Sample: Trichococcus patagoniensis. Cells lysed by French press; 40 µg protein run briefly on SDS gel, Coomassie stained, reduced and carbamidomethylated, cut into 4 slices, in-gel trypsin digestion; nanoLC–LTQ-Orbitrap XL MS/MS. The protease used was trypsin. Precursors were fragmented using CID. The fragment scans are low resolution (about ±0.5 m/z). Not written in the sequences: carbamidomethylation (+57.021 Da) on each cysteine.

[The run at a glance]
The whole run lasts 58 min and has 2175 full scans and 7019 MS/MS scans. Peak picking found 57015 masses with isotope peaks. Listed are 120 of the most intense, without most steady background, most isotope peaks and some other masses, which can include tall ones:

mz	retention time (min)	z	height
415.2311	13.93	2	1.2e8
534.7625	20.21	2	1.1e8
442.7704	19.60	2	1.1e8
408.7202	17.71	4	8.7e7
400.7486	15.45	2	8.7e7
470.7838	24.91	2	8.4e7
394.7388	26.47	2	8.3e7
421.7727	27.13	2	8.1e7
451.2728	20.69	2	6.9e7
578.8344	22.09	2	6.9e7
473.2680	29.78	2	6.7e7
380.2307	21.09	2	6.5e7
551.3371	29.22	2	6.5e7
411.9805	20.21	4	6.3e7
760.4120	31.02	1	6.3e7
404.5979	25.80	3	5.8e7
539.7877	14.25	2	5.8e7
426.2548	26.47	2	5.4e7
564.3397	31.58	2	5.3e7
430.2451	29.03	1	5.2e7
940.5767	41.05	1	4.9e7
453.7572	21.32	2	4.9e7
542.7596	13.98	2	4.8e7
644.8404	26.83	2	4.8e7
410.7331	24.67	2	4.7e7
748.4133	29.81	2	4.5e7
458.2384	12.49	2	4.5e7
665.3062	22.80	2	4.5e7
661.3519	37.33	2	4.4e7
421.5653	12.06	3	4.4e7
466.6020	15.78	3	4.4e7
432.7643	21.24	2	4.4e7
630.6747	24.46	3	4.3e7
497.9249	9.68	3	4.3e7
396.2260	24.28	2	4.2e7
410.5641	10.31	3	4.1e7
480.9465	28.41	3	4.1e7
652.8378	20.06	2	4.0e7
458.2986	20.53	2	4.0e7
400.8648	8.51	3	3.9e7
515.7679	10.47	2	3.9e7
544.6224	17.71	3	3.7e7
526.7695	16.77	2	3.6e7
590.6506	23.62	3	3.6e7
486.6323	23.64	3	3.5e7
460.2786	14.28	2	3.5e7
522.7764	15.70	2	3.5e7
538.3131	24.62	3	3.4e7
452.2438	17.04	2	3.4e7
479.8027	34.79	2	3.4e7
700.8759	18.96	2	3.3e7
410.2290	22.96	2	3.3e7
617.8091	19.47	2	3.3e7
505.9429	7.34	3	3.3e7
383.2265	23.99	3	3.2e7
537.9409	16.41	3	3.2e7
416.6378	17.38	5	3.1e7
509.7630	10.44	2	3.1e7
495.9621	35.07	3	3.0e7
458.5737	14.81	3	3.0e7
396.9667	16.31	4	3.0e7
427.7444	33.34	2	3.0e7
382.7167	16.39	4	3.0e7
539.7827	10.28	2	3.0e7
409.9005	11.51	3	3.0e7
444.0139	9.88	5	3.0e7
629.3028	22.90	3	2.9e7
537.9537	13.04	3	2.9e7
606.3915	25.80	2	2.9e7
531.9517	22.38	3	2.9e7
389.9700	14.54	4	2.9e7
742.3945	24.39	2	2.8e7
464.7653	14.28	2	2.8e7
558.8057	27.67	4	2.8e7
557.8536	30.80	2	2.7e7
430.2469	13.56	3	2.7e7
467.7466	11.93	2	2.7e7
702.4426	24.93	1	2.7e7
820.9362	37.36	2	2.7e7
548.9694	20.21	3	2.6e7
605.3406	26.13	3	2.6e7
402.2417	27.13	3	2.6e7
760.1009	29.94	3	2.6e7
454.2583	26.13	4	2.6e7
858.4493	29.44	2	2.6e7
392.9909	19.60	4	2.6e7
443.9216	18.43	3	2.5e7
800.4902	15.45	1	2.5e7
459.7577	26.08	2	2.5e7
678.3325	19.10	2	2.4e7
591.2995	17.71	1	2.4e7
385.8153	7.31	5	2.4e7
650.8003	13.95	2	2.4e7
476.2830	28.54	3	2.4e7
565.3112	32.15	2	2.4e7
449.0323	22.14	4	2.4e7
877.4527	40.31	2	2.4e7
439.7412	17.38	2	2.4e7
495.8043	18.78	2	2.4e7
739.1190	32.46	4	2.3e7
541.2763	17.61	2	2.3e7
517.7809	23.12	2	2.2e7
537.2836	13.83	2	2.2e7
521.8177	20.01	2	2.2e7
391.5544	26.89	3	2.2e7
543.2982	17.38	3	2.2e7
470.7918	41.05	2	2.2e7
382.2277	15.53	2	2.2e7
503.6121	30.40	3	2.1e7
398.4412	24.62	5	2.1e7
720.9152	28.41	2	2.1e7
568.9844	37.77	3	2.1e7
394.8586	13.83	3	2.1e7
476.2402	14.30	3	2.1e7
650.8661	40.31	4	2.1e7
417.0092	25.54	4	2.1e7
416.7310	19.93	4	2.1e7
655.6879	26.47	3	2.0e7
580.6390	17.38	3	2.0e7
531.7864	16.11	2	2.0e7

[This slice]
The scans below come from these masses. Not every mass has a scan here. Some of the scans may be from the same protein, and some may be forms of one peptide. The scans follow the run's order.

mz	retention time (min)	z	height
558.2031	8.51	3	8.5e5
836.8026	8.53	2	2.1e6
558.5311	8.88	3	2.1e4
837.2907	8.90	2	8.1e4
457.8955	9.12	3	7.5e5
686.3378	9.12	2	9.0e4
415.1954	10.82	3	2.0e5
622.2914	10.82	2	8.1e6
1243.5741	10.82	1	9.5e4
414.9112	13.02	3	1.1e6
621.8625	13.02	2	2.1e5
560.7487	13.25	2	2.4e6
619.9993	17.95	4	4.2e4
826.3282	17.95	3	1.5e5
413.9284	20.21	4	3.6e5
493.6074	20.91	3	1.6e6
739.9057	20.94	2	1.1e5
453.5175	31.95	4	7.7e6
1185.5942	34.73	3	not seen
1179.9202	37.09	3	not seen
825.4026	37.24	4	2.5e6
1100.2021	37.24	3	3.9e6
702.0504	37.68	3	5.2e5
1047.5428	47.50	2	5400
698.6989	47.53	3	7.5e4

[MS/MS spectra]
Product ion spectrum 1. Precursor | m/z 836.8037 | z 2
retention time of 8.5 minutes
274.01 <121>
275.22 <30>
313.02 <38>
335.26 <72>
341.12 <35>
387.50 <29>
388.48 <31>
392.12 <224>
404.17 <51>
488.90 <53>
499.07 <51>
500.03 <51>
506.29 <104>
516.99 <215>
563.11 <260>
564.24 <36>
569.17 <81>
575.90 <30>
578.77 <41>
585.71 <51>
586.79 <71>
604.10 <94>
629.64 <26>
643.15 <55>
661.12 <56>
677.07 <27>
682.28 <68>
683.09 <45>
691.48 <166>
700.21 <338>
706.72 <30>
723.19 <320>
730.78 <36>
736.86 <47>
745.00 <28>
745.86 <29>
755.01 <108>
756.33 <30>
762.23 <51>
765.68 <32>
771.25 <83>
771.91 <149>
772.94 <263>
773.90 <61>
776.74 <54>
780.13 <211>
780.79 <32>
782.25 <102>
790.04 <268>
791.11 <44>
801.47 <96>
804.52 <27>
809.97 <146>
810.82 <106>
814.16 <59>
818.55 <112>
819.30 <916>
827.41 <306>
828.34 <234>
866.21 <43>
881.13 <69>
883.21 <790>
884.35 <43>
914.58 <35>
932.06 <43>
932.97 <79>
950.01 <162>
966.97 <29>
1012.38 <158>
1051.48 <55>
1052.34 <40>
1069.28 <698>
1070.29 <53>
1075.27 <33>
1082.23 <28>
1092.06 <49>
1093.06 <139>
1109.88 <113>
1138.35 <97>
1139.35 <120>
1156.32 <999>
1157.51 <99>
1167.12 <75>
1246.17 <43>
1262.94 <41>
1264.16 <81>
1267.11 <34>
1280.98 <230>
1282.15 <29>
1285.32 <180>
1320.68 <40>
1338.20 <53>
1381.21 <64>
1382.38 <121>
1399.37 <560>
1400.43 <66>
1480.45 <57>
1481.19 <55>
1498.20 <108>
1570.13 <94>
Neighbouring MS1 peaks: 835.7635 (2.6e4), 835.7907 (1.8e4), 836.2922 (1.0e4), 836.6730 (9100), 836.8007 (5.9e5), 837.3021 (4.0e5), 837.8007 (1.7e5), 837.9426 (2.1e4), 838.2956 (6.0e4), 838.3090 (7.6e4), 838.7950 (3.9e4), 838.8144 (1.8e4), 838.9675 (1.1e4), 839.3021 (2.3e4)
Peptide: LCNESGECCGNGCR (near certain, 99%)
Source protein: UPF0251 protein C8U37_10850 (C8U37_10850, A0A2T5IL03)
Ion assignments: 274.01 (b2), 392.12 (y3), 499.07 (b4-H2O), 506.29 (y4 or y8^2), 516.99 (b4), 563.11 (y5), 564.24 (y5 13C), 578.77 (y10^2), 604.10 (b5), 661.12 (b6), 700.21 (y12^2), 723.19 (y6), 762.23 (a7), 771.25 (y13-H2O^2), 780.13 (y13^2), 827.41 (p-H2O^2), 866.21 (y7-NH3), 883.21 (y7), 884.35 (y7 13C), 1012.38 (y8), 1069.28 (y9), 1070.29 (y9 13C), 1082.23 (a9), 1138.35 (y10-H2O), 1139.35 (y10-NH3 or a10), 1156.32 (y10), 1157.51 (y10 13C), 1285.32 (y11), 1338.20 (b12), 1382.38 (y12-NH3), 1399.37 (y12), 1400.43 (y12 13C), 1480.45 (b13-H2O)

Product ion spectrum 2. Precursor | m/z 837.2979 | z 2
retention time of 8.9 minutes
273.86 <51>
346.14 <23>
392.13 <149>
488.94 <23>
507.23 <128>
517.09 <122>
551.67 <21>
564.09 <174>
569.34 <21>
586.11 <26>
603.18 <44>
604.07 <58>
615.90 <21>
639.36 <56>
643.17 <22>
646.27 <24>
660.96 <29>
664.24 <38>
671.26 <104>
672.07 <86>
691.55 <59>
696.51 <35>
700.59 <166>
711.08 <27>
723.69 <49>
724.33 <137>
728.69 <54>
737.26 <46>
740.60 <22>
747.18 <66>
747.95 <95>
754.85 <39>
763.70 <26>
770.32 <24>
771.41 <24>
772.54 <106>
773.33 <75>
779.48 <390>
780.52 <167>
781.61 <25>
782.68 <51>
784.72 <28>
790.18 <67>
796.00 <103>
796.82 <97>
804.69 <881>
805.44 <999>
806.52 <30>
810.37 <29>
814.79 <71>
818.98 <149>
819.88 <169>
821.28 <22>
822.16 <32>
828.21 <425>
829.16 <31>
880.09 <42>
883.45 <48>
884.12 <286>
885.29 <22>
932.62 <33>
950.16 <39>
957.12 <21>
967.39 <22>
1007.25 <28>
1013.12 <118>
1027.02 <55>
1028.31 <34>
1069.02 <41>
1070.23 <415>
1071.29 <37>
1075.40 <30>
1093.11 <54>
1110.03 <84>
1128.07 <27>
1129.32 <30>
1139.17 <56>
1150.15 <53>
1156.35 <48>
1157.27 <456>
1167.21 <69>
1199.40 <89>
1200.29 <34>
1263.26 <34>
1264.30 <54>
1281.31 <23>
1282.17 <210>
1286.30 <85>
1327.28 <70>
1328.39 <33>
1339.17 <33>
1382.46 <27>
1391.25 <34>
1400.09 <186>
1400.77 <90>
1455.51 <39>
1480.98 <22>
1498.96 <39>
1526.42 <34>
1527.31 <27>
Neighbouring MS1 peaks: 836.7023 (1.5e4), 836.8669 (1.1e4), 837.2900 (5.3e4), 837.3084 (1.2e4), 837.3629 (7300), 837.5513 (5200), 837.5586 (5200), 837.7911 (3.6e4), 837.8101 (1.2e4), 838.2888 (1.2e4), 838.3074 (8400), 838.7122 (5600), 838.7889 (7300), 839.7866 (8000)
Relative to scan 1, the neutral mass is about 0.99 Da heavier. The peaks in common include that scan's b4, b5, y3 and y12^2.
Peptide: LCNESGECCGN[Deamidated]GCR (near certain, 99%)
Source protein: UPF0251 protein C8U37_10850 (C8U37_10850, A0A2T5IL03)
Ion assignments: 392.13 (y3), 507.23 (y4 or y8^2), 517.09 (b4), 564.09 (y5), 586.11 (b5-H2O), 604.07 (b5), 643.17 (b6-H2O), 700.59 (y12^2), 724.33 (y6), 790.18 (b7), 828.21 (p-H2O^2), 884.12 (y7), 885.29 (y7 13C), 950.16 (b8), 1013.12 (y8), 1070.23 (y9), 1071.29 (y9 13C), 1110.03 (b9), 1157.27 (y10), 1167.21 (b10), 1264.30 (b11-H2O), 1282.17 (b11), 1286.30 (y11), 1382.46 (y12-H2O), 1400.09 (y12)

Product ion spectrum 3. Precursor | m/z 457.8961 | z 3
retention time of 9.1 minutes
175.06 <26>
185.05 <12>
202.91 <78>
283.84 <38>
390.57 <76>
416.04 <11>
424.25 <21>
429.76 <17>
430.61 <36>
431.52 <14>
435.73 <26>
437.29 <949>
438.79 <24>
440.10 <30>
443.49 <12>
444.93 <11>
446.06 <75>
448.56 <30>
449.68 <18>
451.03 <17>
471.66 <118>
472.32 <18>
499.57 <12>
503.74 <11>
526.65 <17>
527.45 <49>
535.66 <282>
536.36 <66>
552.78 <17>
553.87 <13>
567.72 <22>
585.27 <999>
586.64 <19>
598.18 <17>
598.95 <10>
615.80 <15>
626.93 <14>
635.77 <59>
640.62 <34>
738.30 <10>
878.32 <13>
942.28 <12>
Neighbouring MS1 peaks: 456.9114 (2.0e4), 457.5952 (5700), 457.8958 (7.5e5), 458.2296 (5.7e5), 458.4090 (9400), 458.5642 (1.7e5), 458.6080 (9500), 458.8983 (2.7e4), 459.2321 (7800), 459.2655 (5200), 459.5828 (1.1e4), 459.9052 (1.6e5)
Peptide: TTVQGM[Oxidation]YNSARK (near certain, 99%)
Source protein: UPF0251 protein C8U37_10850 (C8U37_10850, A0A2T5IL03)
Ion assignments: 175.06 (a2), 202.91 (b2), 424.25 (y11^3), 471.66 (y8^2), 535.66 (y9^2), 585.27 (y10^2), 635.77 (y11^2)

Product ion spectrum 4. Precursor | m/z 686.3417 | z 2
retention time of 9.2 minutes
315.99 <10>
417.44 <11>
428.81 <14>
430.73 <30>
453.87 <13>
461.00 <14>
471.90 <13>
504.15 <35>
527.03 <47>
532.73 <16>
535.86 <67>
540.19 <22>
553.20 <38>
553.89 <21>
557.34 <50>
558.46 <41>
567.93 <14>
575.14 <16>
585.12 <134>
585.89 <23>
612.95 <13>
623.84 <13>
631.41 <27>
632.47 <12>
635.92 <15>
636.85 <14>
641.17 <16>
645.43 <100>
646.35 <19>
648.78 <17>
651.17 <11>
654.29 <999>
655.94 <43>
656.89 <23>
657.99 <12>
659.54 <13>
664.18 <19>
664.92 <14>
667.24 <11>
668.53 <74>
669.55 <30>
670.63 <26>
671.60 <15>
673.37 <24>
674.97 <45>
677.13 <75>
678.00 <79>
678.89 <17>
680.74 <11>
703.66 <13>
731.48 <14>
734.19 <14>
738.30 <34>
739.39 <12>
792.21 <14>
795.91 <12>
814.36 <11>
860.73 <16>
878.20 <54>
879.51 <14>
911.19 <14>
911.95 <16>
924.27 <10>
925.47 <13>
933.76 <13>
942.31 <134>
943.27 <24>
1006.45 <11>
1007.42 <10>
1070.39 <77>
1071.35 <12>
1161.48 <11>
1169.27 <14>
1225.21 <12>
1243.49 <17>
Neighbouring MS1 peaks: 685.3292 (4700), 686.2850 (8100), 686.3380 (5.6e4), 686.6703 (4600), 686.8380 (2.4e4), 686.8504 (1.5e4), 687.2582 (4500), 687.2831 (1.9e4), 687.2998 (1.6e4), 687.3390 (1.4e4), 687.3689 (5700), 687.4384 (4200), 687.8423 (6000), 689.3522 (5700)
Peptide: TTVQGM[Oxidation]YNSARK (near certain, 99%)
Source protein: UPF0251 protein C8U37_10850 (C8U37_10850, A0A2T5IL03)
Ion assignments: 535.86 (y9^2), 557.34 (y5-H2O), 585.12 (y10^2), 738.30 (y6), 739.39 (y6 13C), 942.31 (y8), 943.27 (y8 13C), 1070.39 (y9), 1071.35 (y9 13C)

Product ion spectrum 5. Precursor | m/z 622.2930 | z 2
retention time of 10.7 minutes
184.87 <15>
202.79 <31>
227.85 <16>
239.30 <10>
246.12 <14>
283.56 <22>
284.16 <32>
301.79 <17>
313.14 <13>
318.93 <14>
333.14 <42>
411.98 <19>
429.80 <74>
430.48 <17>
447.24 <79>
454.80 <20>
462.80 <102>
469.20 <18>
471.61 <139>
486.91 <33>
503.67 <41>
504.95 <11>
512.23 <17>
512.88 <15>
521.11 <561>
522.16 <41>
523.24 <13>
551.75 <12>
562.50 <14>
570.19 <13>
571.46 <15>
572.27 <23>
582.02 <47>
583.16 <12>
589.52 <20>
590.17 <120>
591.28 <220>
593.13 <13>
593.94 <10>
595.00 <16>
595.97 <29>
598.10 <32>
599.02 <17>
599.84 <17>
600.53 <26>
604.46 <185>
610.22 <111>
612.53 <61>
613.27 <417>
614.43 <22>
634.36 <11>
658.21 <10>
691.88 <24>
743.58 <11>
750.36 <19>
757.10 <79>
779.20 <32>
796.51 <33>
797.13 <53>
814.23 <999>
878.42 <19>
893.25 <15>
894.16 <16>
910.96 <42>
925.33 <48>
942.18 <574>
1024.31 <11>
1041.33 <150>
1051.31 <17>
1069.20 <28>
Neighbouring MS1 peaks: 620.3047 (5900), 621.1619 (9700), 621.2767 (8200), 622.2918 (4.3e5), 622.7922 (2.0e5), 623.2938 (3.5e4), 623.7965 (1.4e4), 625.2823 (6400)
Compared with scan 3, the neutral mass is about 128.10 Da lighter. The peaks in common include scan 3's b2. Moved by the same mass, divided by the ion's charge: that scan's y9^2 to 471.61 (y8^2 here), y10^2 to 521.11 (y9^2 here).
Peptide: TTVQGM[Oxidation]YNSAR (near certain, 99%)
Source protein: UPF0251 protein C8U37_10850 (C8U37_10850, A0A2T5IL03)
Ion assignments: 202.79 (b2), 333.14 (y3), 447.24 (y4), 462.80 (y8-H2O^2), 471.61 (y8^2), 486.91 (b5), 521.11 (y9^2), 610.22 (y5), 613.27 (p-H2O^2), 757.10 (y6), 779.20 (b7-H2O), 814.23 (y7), 942.18 (y8), 1041.33 (y9), 1069.20 (b10)

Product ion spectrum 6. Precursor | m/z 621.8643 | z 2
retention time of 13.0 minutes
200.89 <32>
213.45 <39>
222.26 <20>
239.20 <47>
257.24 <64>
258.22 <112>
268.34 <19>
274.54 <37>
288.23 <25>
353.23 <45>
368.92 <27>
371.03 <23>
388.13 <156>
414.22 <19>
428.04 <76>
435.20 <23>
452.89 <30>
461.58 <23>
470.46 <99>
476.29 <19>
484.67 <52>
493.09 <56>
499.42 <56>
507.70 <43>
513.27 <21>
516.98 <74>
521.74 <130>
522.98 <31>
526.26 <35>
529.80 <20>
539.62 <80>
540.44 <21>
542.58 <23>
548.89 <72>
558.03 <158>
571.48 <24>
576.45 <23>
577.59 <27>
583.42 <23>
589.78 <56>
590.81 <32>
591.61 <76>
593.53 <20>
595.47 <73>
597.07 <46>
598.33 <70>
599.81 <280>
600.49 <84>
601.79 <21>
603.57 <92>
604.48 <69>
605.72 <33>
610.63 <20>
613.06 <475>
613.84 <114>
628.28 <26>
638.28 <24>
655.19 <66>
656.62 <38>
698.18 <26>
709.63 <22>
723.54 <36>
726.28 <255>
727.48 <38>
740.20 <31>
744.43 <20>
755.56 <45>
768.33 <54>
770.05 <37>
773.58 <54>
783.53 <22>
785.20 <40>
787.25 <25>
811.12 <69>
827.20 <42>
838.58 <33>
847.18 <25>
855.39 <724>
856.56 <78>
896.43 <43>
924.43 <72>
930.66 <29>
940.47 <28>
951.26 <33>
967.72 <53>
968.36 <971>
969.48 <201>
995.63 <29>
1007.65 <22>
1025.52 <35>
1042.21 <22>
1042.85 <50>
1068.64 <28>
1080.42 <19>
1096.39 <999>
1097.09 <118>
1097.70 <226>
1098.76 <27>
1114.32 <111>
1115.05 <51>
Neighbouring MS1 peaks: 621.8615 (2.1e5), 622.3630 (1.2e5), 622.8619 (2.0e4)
Peptide: TVLRQQELQK (near certain, 99%)
Source protein: Large ribosomal subunit protein uL29 (rpmC, A0A2T5IP75)
Ion assignments: 200.89 (b2), 388.13 (y3), 470.46 (b4), 521.74 (y8^2), 598.33 (b5), 613.06 (p-H2O^2), 726.28 (b6), 855.39 (b7), 856.56 (b7 13C), 968.36 (b8), 969.48 (b8 13C), 1096.39 (b9)

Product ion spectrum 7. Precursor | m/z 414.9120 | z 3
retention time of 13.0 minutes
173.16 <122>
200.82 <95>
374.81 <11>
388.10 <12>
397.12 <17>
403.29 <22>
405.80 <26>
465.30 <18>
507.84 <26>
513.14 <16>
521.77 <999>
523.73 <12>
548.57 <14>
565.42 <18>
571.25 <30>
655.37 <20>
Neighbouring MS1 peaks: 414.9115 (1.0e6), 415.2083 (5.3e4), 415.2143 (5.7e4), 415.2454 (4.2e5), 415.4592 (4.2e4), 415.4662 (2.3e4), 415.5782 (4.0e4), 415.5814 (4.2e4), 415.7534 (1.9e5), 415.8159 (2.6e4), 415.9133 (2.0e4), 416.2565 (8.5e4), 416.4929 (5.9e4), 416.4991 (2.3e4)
Peptide: TVLRQQELQK (near certain, 99%)
Source protein: Large ribosomal subunit protein uL29 (rpmC, A0A2T5IP75)
Ion assignments: 173.16 (a2), 200.82 (b2), 521.77 (y8^2), 571.25 (y9^2)

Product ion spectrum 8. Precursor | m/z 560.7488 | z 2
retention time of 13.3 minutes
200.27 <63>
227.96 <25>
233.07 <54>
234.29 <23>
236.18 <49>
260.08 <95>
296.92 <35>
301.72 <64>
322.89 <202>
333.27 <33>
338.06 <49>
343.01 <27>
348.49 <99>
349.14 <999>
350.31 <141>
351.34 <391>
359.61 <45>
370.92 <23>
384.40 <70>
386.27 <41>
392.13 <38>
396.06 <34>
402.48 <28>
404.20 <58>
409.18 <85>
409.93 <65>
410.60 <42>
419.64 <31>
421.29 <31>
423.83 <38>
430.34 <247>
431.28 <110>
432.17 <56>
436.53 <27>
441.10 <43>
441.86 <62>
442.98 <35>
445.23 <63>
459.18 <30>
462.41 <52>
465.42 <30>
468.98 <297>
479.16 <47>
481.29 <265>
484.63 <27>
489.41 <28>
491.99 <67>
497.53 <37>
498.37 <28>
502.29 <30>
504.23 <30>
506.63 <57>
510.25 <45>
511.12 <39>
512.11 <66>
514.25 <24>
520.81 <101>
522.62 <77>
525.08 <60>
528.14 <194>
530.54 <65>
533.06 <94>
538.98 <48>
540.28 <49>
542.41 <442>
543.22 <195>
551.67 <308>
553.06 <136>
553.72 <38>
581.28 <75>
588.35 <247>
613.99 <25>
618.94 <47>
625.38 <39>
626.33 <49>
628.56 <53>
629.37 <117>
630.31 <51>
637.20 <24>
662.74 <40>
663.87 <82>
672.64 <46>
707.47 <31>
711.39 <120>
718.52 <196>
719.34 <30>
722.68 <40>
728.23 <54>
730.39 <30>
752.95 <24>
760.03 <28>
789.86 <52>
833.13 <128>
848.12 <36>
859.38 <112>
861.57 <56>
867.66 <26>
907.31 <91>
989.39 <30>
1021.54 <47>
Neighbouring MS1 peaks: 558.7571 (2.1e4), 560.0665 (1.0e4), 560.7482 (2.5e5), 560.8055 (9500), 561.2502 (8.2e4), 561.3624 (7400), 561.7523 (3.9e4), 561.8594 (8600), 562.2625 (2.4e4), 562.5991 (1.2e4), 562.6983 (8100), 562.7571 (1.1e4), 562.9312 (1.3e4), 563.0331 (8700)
Peptide: VCCLPSNDR (toss-up, 50%)
Source protein: UPF0251 protein C8U37_10850 (C8U37_10850, A0A2T5IL03), if the peptide is right
Ion assignments: 260.08 (b2), 351.34 (y6^2), 392.13 (a3), 404.20 (y3), 533.06 (b4), 551.67 (p-H2O^2), 588.35 (y5)

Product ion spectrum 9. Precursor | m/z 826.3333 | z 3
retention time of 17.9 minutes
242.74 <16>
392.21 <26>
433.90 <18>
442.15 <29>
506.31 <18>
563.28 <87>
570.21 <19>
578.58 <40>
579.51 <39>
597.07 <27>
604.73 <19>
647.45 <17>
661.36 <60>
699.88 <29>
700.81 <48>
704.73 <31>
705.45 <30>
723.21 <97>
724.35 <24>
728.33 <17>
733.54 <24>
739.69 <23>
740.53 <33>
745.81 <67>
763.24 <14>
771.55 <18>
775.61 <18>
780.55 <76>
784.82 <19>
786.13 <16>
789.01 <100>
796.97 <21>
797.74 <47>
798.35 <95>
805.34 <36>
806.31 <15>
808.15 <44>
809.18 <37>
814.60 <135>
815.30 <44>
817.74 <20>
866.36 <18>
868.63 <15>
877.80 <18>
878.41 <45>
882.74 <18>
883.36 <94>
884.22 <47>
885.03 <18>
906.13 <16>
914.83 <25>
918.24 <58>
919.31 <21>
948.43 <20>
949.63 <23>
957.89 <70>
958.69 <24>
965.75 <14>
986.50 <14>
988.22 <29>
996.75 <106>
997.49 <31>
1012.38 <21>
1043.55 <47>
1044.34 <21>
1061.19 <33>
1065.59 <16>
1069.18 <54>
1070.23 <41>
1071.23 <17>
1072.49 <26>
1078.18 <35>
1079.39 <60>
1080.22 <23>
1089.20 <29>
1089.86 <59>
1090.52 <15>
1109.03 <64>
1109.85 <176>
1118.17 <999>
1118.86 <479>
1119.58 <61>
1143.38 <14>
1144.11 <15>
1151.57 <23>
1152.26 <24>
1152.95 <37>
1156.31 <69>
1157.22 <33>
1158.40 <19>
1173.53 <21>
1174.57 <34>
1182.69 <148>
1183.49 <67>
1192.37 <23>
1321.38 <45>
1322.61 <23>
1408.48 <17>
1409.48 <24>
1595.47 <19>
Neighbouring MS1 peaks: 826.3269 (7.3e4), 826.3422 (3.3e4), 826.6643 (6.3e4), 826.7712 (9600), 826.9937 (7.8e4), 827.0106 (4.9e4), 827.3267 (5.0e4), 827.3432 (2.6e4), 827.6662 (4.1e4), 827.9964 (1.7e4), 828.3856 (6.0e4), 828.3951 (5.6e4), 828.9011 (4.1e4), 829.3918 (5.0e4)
Compared with scan 1, this peptide measures about 804.39 Da heavier. The peaks in common include scan 1's y3, y5, y6, y7, y8, y9, y10 and y10^2. Shifted by that mass, divided by the ion's charge: scan 1's b4 to 1321.38 (b11 here), y13^2 to 1182.69 (y20^2 here).
Peptide: IEGGEYRLCNESGECCGNGCR (near certain, 99%)
Source protein: UPF0251 protein C8U37_10850 (C8U37_10850, A0A2T5IL03)
Ion assignments: 392.21 (y3), 442.15 (y7^2), 563.28 (y5), 578.58 (y10^2), 661.36 (b11^2), 704.73 (b12^2), 723.21 (y6), 724.35 (y6 13C), 733.54 (b13^2), 789.01 (b14-H2O^2 or y20^3), 797.74 (b14^2), 805.34 (b7), 806.31 (b7 13C), 883.36 (y7), 884.22 (y7 13C), 914.83 (y15^2), 957.89 (b16^2), 996.75 (y16^2), 1012.38 (y8), 1043.55 (b18^2), 1069.18 (y9), 1070.23 (y9 13C), 1109.85 (y19-NH3^2), 1118.17 (y19^2), 1156.31 (y10), 1157.22 (y10 13C), 1182.69 (y20^2), 1192.37 (b10), 1321.38 (b11)

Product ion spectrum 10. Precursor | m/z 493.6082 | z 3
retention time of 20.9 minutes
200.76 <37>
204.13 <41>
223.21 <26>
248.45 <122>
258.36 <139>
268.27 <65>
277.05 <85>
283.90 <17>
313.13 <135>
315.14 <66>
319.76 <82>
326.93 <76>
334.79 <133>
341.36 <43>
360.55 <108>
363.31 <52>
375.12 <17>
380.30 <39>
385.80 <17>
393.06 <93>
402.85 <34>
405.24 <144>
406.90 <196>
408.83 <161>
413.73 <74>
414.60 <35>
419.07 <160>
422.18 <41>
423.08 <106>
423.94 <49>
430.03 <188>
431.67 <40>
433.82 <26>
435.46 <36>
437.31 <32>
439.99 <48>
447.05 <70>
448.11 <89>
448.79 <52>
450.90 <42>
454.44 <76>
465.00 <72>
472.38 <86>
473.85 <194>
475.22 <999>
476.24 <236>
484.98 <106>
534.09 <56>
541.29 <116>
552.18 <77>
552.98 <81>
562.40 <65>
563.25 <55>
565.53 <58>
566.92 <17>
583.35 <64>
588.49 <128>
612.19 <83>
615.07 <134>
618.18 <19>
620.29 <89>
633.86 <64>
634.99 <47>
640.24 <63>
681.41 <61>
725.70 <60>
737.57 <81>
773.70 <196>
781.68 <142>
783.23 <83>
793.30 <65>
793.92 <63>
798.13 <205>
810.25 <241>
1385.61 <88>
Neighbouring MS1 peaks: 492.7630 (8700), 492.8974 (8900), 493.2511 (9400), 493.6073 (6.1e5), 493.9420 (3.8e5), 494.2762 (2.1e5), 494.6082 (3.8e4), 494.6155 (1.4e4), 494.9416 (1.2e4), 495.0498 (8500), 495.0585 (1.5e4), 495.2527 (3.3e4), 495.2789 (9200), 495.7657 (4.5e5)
Peptide: IGTKAPLYCTAVGK (very likely, 95%)
Source protein: Glycerol operon regulatory protein (C8U37_10381, A0A2T5IPE4)
Ion assignments: 200.76 (b4^2), 204.13 (y2), 341.36 (b7^2), 413.73 (b8-H2O^2), 423.08 (b8^2), 475.22 (y5), 476.24 (y5 13C), 681.41 (b7), 798.13 (y7)

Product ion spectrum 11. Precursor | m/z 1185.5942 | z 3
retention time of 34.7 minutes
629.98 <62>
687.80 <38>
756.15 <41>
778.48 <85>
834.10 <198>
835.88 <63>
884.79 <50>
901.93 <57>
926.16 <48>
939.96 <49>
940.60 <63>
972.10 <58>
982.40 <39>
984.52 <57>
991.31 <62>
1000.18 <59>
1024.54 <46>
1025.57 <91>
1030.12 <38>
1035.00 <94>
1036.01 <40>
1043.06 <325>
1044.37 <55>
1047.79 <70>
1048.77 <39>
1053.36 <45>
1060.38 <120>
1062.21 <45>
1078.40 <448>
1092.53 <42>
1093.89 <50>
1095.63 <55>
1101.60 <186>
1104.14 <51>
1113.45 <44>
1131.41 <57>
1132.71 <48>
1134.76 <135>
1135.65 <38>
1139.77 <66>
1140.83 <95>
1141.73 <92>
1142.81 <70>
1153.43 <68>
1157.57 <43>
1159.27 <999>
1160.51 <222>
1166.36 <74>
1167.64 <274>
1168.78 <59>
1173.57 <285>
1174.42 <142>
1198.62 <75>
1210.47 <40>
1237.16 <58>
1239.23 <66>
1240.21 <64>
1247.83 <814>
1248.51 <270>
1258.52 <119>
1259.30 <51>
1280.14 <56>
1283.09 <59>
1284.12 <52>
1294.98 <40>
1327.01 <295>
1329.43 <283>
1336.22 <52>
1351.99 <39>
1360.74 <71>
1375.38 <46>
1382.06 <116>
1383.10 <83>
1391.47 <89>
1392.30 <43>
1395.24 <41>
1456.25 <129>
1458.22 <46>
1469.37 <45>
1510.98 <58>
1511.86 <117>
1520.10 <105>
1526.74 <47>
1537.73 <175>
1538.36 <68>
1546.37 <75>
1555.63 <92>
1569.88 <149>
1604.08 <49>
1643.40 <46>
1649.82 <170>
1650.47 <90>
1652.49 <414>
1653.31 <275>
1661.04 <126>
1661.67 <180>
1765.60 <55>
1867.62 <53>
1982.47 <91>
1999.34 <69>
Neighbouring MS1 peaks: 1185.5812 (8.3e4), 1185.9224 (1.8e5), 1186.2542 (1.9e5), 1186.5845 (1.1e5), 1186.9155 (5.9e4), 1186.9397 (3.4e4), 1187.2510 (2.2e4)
Peptide: QKCVQEESAPEISGNQVDLLAVPLDKQDNDSK (near certain, 99%)
Source protein: UPF0251 protein C8U37_10850 (C8U37_10850, A0A2T5IL03)
Ion assignments: 756.15 (b6-NH3), 778.48 (y14^2), 834.10 (y7), 1035.00 (y19^2), 1044.37 (y9-H2O), 1060.38 (b9), 1062.21 (y9), 1078.40 (y20^2), 1113.45 (b20^2), 1134.76 (y21^2), 1159.27 (y10), 1198.62 (b22^2), 1247.83 (y23^2), 1258.52 (y11), 1327.01 (y25^2), 1329.43 (y12), 1391.47 (y26^2), 1456.25 (y27^2), 1520.10 (y28^2), 1537.73 (b28-H2O^2 or y14-H2O), 1555.63 (y14), 1569.88 (y29^2), 1649.82 (y30^2), 1661.67 (b30^2)

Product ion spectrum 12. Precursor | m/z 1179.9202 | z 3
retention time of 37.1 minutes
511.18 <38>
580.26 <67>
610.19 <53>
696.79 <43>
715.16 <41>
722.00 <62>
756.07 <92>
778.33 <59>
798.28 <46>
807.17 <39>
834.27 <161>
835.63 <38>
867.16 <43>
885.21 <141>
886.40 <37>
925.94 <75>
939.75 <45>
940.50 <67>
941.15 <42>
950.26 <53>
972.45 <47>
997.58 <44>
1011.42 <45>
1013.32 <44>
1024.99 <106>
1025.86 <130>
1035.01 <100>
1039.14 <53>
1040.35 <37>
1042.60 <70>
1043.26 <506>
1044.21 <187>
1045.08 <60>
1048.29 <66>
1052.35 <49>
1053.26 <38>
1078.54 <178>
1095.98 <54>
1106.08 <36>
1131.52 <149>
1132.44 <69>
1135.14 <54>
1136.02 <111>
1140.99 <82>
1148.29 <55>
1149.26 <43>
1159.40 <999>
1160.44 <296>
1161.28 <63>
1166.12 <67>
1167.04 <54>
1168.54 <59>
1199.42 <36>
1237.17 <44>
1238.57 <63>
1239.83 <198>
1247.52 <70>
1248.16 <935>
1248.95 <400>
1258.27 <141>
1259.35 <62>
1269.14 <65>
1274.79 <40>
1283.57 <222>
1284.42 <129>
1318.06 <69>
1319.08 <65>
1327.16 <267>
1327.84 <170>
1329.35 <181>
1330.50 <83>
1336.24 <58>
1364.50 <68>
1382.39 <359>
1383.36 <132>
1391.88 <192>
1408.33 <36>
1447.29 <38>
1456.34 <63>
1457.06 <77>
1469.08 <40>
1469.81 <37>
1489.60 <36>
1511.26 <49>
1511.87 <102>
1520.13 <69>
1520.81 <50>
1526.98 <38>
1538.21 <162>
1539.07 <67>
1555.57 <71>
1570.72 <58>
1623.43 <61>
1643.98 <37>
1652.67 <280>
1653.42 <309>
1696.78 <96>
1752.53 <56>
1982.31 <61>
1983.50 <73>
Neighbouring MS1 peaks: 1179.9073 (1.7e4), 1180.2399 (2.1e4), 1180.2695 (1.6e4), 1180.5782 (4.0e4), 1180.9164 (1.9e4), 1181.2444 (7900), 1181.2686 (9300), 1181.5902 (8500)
Compared with scan 11, the neutral mass is about 17.02 Da lighter. Recurring here: that scan's y14^2, y19^2, y20^2, y21^2, y23^2, y25^2, y26^2 and y28^2. Shifted by that mass: scan 11's b9 to 1043.26.
Peptide: [Gln->pyro-Glu]-QKCVQEESAPEISGNQVDLLAVPLDKQDNDSK (near certain, 99%)
Source protein: UPF0251 protein C8U37_10850 (C8U37_10850, A0A2T5IL03)
Ion assignments: 610.19 (b5-NH3), 756.07 (b6), 778.33 (y14^2), 834.27 (y7), 867.16 (b7-H2O), 1025.86 (y19-H2O^2 or b28^3), 1035.01 (y19^2), 1043.26 (b9), 1044.21 (b9 13C), 1048.29 (b19^2), 1078.54 (y20^2), 1131.52 (b21-H2O^2), 1135.14 (y21^2), 1140.99 (b21^2), 1159.40 (y10), 1160.44 (y10 13C), 1199.42 (y22^2), 1238.57 (b23^2), 1248.16 (y23^2), 1258.27 (y11), 1259.35 (y11 13C), 1283.57 (y24^2), 1327.16 (y25^2), 1329.35 (y12), 1330.50 (y12 13C), 1364.50 (b12-H2O), 1382.39 (b12), 1383.36 (b12 13C), 1391.88 (y26^2), 1520.13 (y28^2), 1538.21 (b28^2), 1652.67 (b30^2 or y15-H2O), 1696.78 (b31^2)

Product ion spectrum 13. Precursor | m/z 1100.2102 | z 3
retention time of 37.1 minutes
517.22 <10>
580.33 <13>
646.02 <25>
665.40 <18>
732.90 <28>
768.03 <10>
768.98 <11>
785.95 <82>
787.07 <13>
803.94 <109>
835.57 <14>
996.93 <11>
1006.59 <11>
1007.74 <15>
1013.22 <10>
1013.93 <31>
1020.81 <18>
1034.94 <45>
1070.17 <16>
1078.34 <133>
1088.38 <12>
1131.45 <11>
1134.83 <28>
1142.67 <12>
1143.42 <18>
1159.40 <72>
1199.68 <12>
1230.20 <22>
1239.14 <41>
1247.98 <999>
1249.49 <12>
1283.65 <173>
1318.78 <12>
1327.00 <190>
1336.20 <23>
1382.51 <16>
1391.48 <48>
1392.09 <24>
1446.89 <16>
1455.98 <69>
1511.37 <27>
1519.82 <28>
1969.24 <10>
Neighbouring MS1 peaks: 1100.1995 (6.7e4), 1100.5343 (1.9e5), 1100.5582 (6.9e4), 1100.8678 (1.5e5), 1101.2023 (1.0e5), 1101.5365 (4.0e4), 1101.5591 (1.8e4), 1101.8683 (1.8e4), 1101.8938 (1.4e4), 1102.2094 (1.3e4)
Compared with scan 11, this peptide measures about 256.15 Da lighter. Shared peaks include that scan's y19^2, y20^2, y21^2, y23^2, y25^2, y26^2, y27^2 and y28^2. Shifted by that mass: scan 11's b9 to 803.94 (b7 here).
Peptide: CVQEESAPEISGNQVDLLAVPLDKQDNDSK (very likely, 90%)
Source protein: UPF0251 protein C8U37_10850 (C8U37_10850, A0A2T5IL03)
Ion assignments: 646.02 (b5), 732.90 (b6), 785.95 (b7-H2O), 787.07 (b7-H2O 13C), 803.94 (b7), 1013.93 (y28^3), 1034.94 (y19^2), 1078.34 (y20^2), 1134.83 (y21^2), 1159.40 (y10), 1230.20 (b11), 1239.14 (y23-H2O^2), 1247.98 (y23^2), 1283.65 (y24^2), 1327.00 (y25^2), 1391.48 (y26^2), 1455.98 (y27^2), 1519.82 (y28^2)

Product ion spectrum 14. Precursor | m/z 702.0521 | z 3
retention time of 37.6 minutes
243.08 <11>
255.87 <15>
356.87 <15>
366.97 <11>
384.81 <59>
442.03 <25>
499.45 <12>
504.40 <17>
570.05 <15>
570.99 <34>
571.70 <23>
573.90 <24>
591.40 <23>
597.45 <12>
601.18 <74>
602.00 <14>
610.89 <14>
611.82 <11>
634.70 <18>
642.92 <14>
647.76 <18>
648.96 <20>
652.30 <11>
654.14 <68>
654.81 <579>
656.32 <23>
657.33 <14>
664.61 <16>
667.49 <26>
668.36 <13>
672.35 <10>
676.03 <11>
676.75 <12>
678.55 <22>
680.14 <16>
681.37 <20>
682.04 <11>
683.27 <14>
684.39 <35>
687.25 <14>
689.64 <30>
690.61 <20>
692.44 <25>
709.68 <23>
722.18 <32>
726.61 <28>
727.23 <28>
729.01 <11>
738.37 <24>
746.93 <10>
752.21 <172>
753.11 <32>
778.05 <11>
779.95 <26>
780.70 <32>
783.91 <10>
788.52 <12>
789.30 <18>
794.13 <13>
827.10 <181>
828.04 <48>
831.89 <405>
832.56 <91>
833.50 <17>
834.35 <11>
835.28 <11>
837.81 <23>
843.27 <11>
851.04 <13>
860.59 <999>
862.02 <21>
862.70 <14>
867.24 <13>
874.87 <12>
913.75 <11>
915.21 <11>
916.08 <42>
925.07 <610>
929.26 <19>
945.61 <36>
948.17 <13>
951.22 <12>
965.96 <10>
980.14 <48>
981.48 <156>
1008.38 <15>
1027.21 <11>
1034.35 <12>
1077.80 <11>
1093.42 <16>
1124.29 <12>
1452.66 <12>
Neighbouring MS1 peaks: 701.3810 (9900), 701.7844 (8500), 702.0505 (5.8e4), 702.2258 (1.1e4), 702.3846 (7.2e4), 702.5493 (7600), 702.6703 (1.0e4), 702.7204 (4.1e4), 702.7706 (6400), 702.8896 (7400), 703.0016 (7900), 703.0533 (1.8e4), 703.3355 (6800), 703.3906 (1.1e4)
Peptide: AALEGPITEELPASVLQTHK (near certain, 99%)
Source protein: Glucosamine-6-phosphate deaminase (C8U37_12142, A0A2T5ICR2)
Ion assignments: 573.90 (y16^3), 654.81 (y18^3), 726.61 (y13^2), 831.89 (y15^2), 860.59 (y16^2 or b17^2), 925.07 (y17^2), 980.14 (y9), 981.48 (y18^2)

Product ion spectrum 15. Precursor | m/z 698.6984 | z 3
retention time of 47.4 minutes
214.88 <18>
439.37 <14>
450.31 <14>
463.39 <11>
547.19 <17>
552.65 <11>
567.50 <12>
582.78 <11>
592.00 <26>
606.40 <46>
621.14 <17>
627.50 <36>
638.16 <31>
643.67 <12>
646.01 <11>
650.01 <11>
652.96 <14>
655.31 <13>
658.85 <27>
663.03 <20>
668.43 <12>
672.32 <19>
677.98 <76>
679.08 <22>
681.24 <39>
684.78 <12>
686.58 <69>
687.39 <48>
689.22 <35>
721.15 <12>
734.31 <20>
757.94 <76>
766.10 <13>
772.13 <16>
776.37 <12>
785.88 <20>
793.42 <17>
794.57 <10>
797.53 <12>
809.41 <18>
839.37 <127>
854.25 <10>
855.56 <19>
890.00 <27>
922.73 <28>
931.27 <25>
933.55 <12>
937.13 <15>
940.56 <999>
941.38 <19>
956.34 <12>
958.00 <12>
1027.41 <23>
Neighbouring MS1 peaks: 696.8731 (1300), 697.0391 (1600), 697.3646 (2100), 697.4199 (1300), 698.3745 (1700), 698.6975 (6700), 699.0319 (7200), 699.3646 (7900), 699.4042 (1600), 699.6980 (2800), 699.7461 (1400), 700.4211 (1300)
Peptide: TITTYEELVNELDEIRR (very likely, 90%)
Source protein: Glycerol operon regulatory protein (C8U37_10381, A0A2T5IPE4)
Ion assignments: 627.50 (y15^3), 757.94 (y12^2), 839.37 (y13^2), 890.00 (y14^2), 940.56 (y15^2)

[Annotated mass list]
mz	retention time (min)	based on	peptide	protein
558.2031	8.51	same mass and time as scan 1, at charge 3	LCNESGECCGNGCR	UPF0251 protein C8U37_10850 (A0A2T5IL03)
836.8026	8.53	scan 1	LCNESGECCGNGCR	UPF0251 protein C8U37_10850 (A0A2T5IL03)
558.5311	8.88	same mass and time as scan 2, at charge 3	LCNESGECCGN[Deamidated]GCR	UPF0251 protein C8U37_10850 (A0A2T5IL03)
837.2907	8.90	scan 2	LCNESGECCGN[Deamidated]GCR	UPF0251 protein C8U37_10850 (A0A2T5IL03)
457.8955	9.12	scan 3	TTVQGM[Oxidation]YNSARK	UPF0251 protein C8U37_10850 (A0A2T5IL03)
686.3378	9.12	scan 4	TTVQGM[Oxidation]YNSARK	UPF0251 protein C8U37_10850 (A0A2T5IL03)
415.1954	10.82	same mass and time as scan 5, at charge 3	TTVQGM[Oxidation]YNSAR	UPF0251 protein C8U37_10850 (A0A2T5IL03)
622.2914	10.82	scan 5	TTVQGM[Oxidation]YNSAR	UPF0251 protein C8U37_10850 (A0A2T5IL03)
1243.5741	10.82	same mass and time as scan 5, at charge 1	TTVQGM[Oxidation]YNSAR	UPF0251 protein C8U37_10850 (A0A2T5IL03)
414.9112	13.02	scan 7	TVLRQQELQK	rpmC
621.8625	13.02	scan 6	TVLRQQELQK	rpmC
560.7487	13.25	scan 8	VCCLPSNDR (uncertain)	UPF0251 protein C8U37_10850 (A0A2T5IL03), if the peptide is right
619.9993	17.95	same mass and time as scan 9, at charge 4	IEGGEYRLCNESGECCGNGCR	UPF0251 protein C8U37_10850 (A0A2T5IL03)
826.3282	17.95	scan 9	IEGGEYRLCNESGECCGNGCR	UPF0251 protein C8U37_10850 (A0A2T5IL03)
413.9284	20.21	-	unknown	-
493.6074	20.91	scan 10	IGTKAPLYCTAVGK	Glycerol operon regulatory protein (A0A2T5IPE4)
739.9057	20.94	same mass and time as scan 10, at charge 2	IGTKAPLYCTAVGK	Glycerol operon regulatory protein (A0A2T5IPE4)
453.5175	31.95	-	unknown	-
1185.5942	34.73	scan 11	QKCVQEESAPEISGNQVDLLAVPLDKQDNDSK	UPF0251 protein C8U37_10850 (A0A2T5IL03)
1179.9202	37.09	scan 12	[Gln->pyro-Glu]-QKCVQEESAPEISGNQVDLLAVPLDKQDNDSK	UPF0251 protein C8U37_10850 (A0A2T5IL03)
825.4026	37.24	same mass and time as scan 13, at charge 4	CVQEESAPEISGNQVDLLAVPLDKQDNDSK	UPF0251 protein C8U37_10850 (A0A2T5IL03)
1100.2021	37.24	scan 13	CVQEESAPEISGNQVDLLAVPLDKQDNDSK	UPF0251 protein C8U37_10850 (A0A2T5IL03)
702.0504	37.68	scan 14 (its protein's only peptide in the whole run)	AALEGPITEELPASVLQTHK	Glucosamine-6-phosphate deaminase (A0A2T5ICR2) (rests on one peptide)
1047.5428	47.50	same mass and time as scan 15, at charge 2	TITTYEELVNELDEIRR	Glycerol operon regulatory protein (A0A2T5IPE4)
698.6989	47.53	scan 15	TITTYEELVNELDEIRR	Glycerol operon regulatory protein (A0A2T5IPE4)

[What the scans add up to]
- Scans 1, 2, 3, 4, 5, 9, 11, 12 and 13: 6 peptides of UPF0251 protein C8U37_10850 (C8U37_10850, A0A2T5IL03). These scans cover residues 64-75, 89-109 and 118-149 of its 149 residues. Scan 8 may belong here too.
- Scans 10 and 15: 2 peptides of Glycerol operon regulatory protein (C8U37_10381, A0A2T5IPE4). These scans cover residues 138-151 and 178-194 of its 259 residues.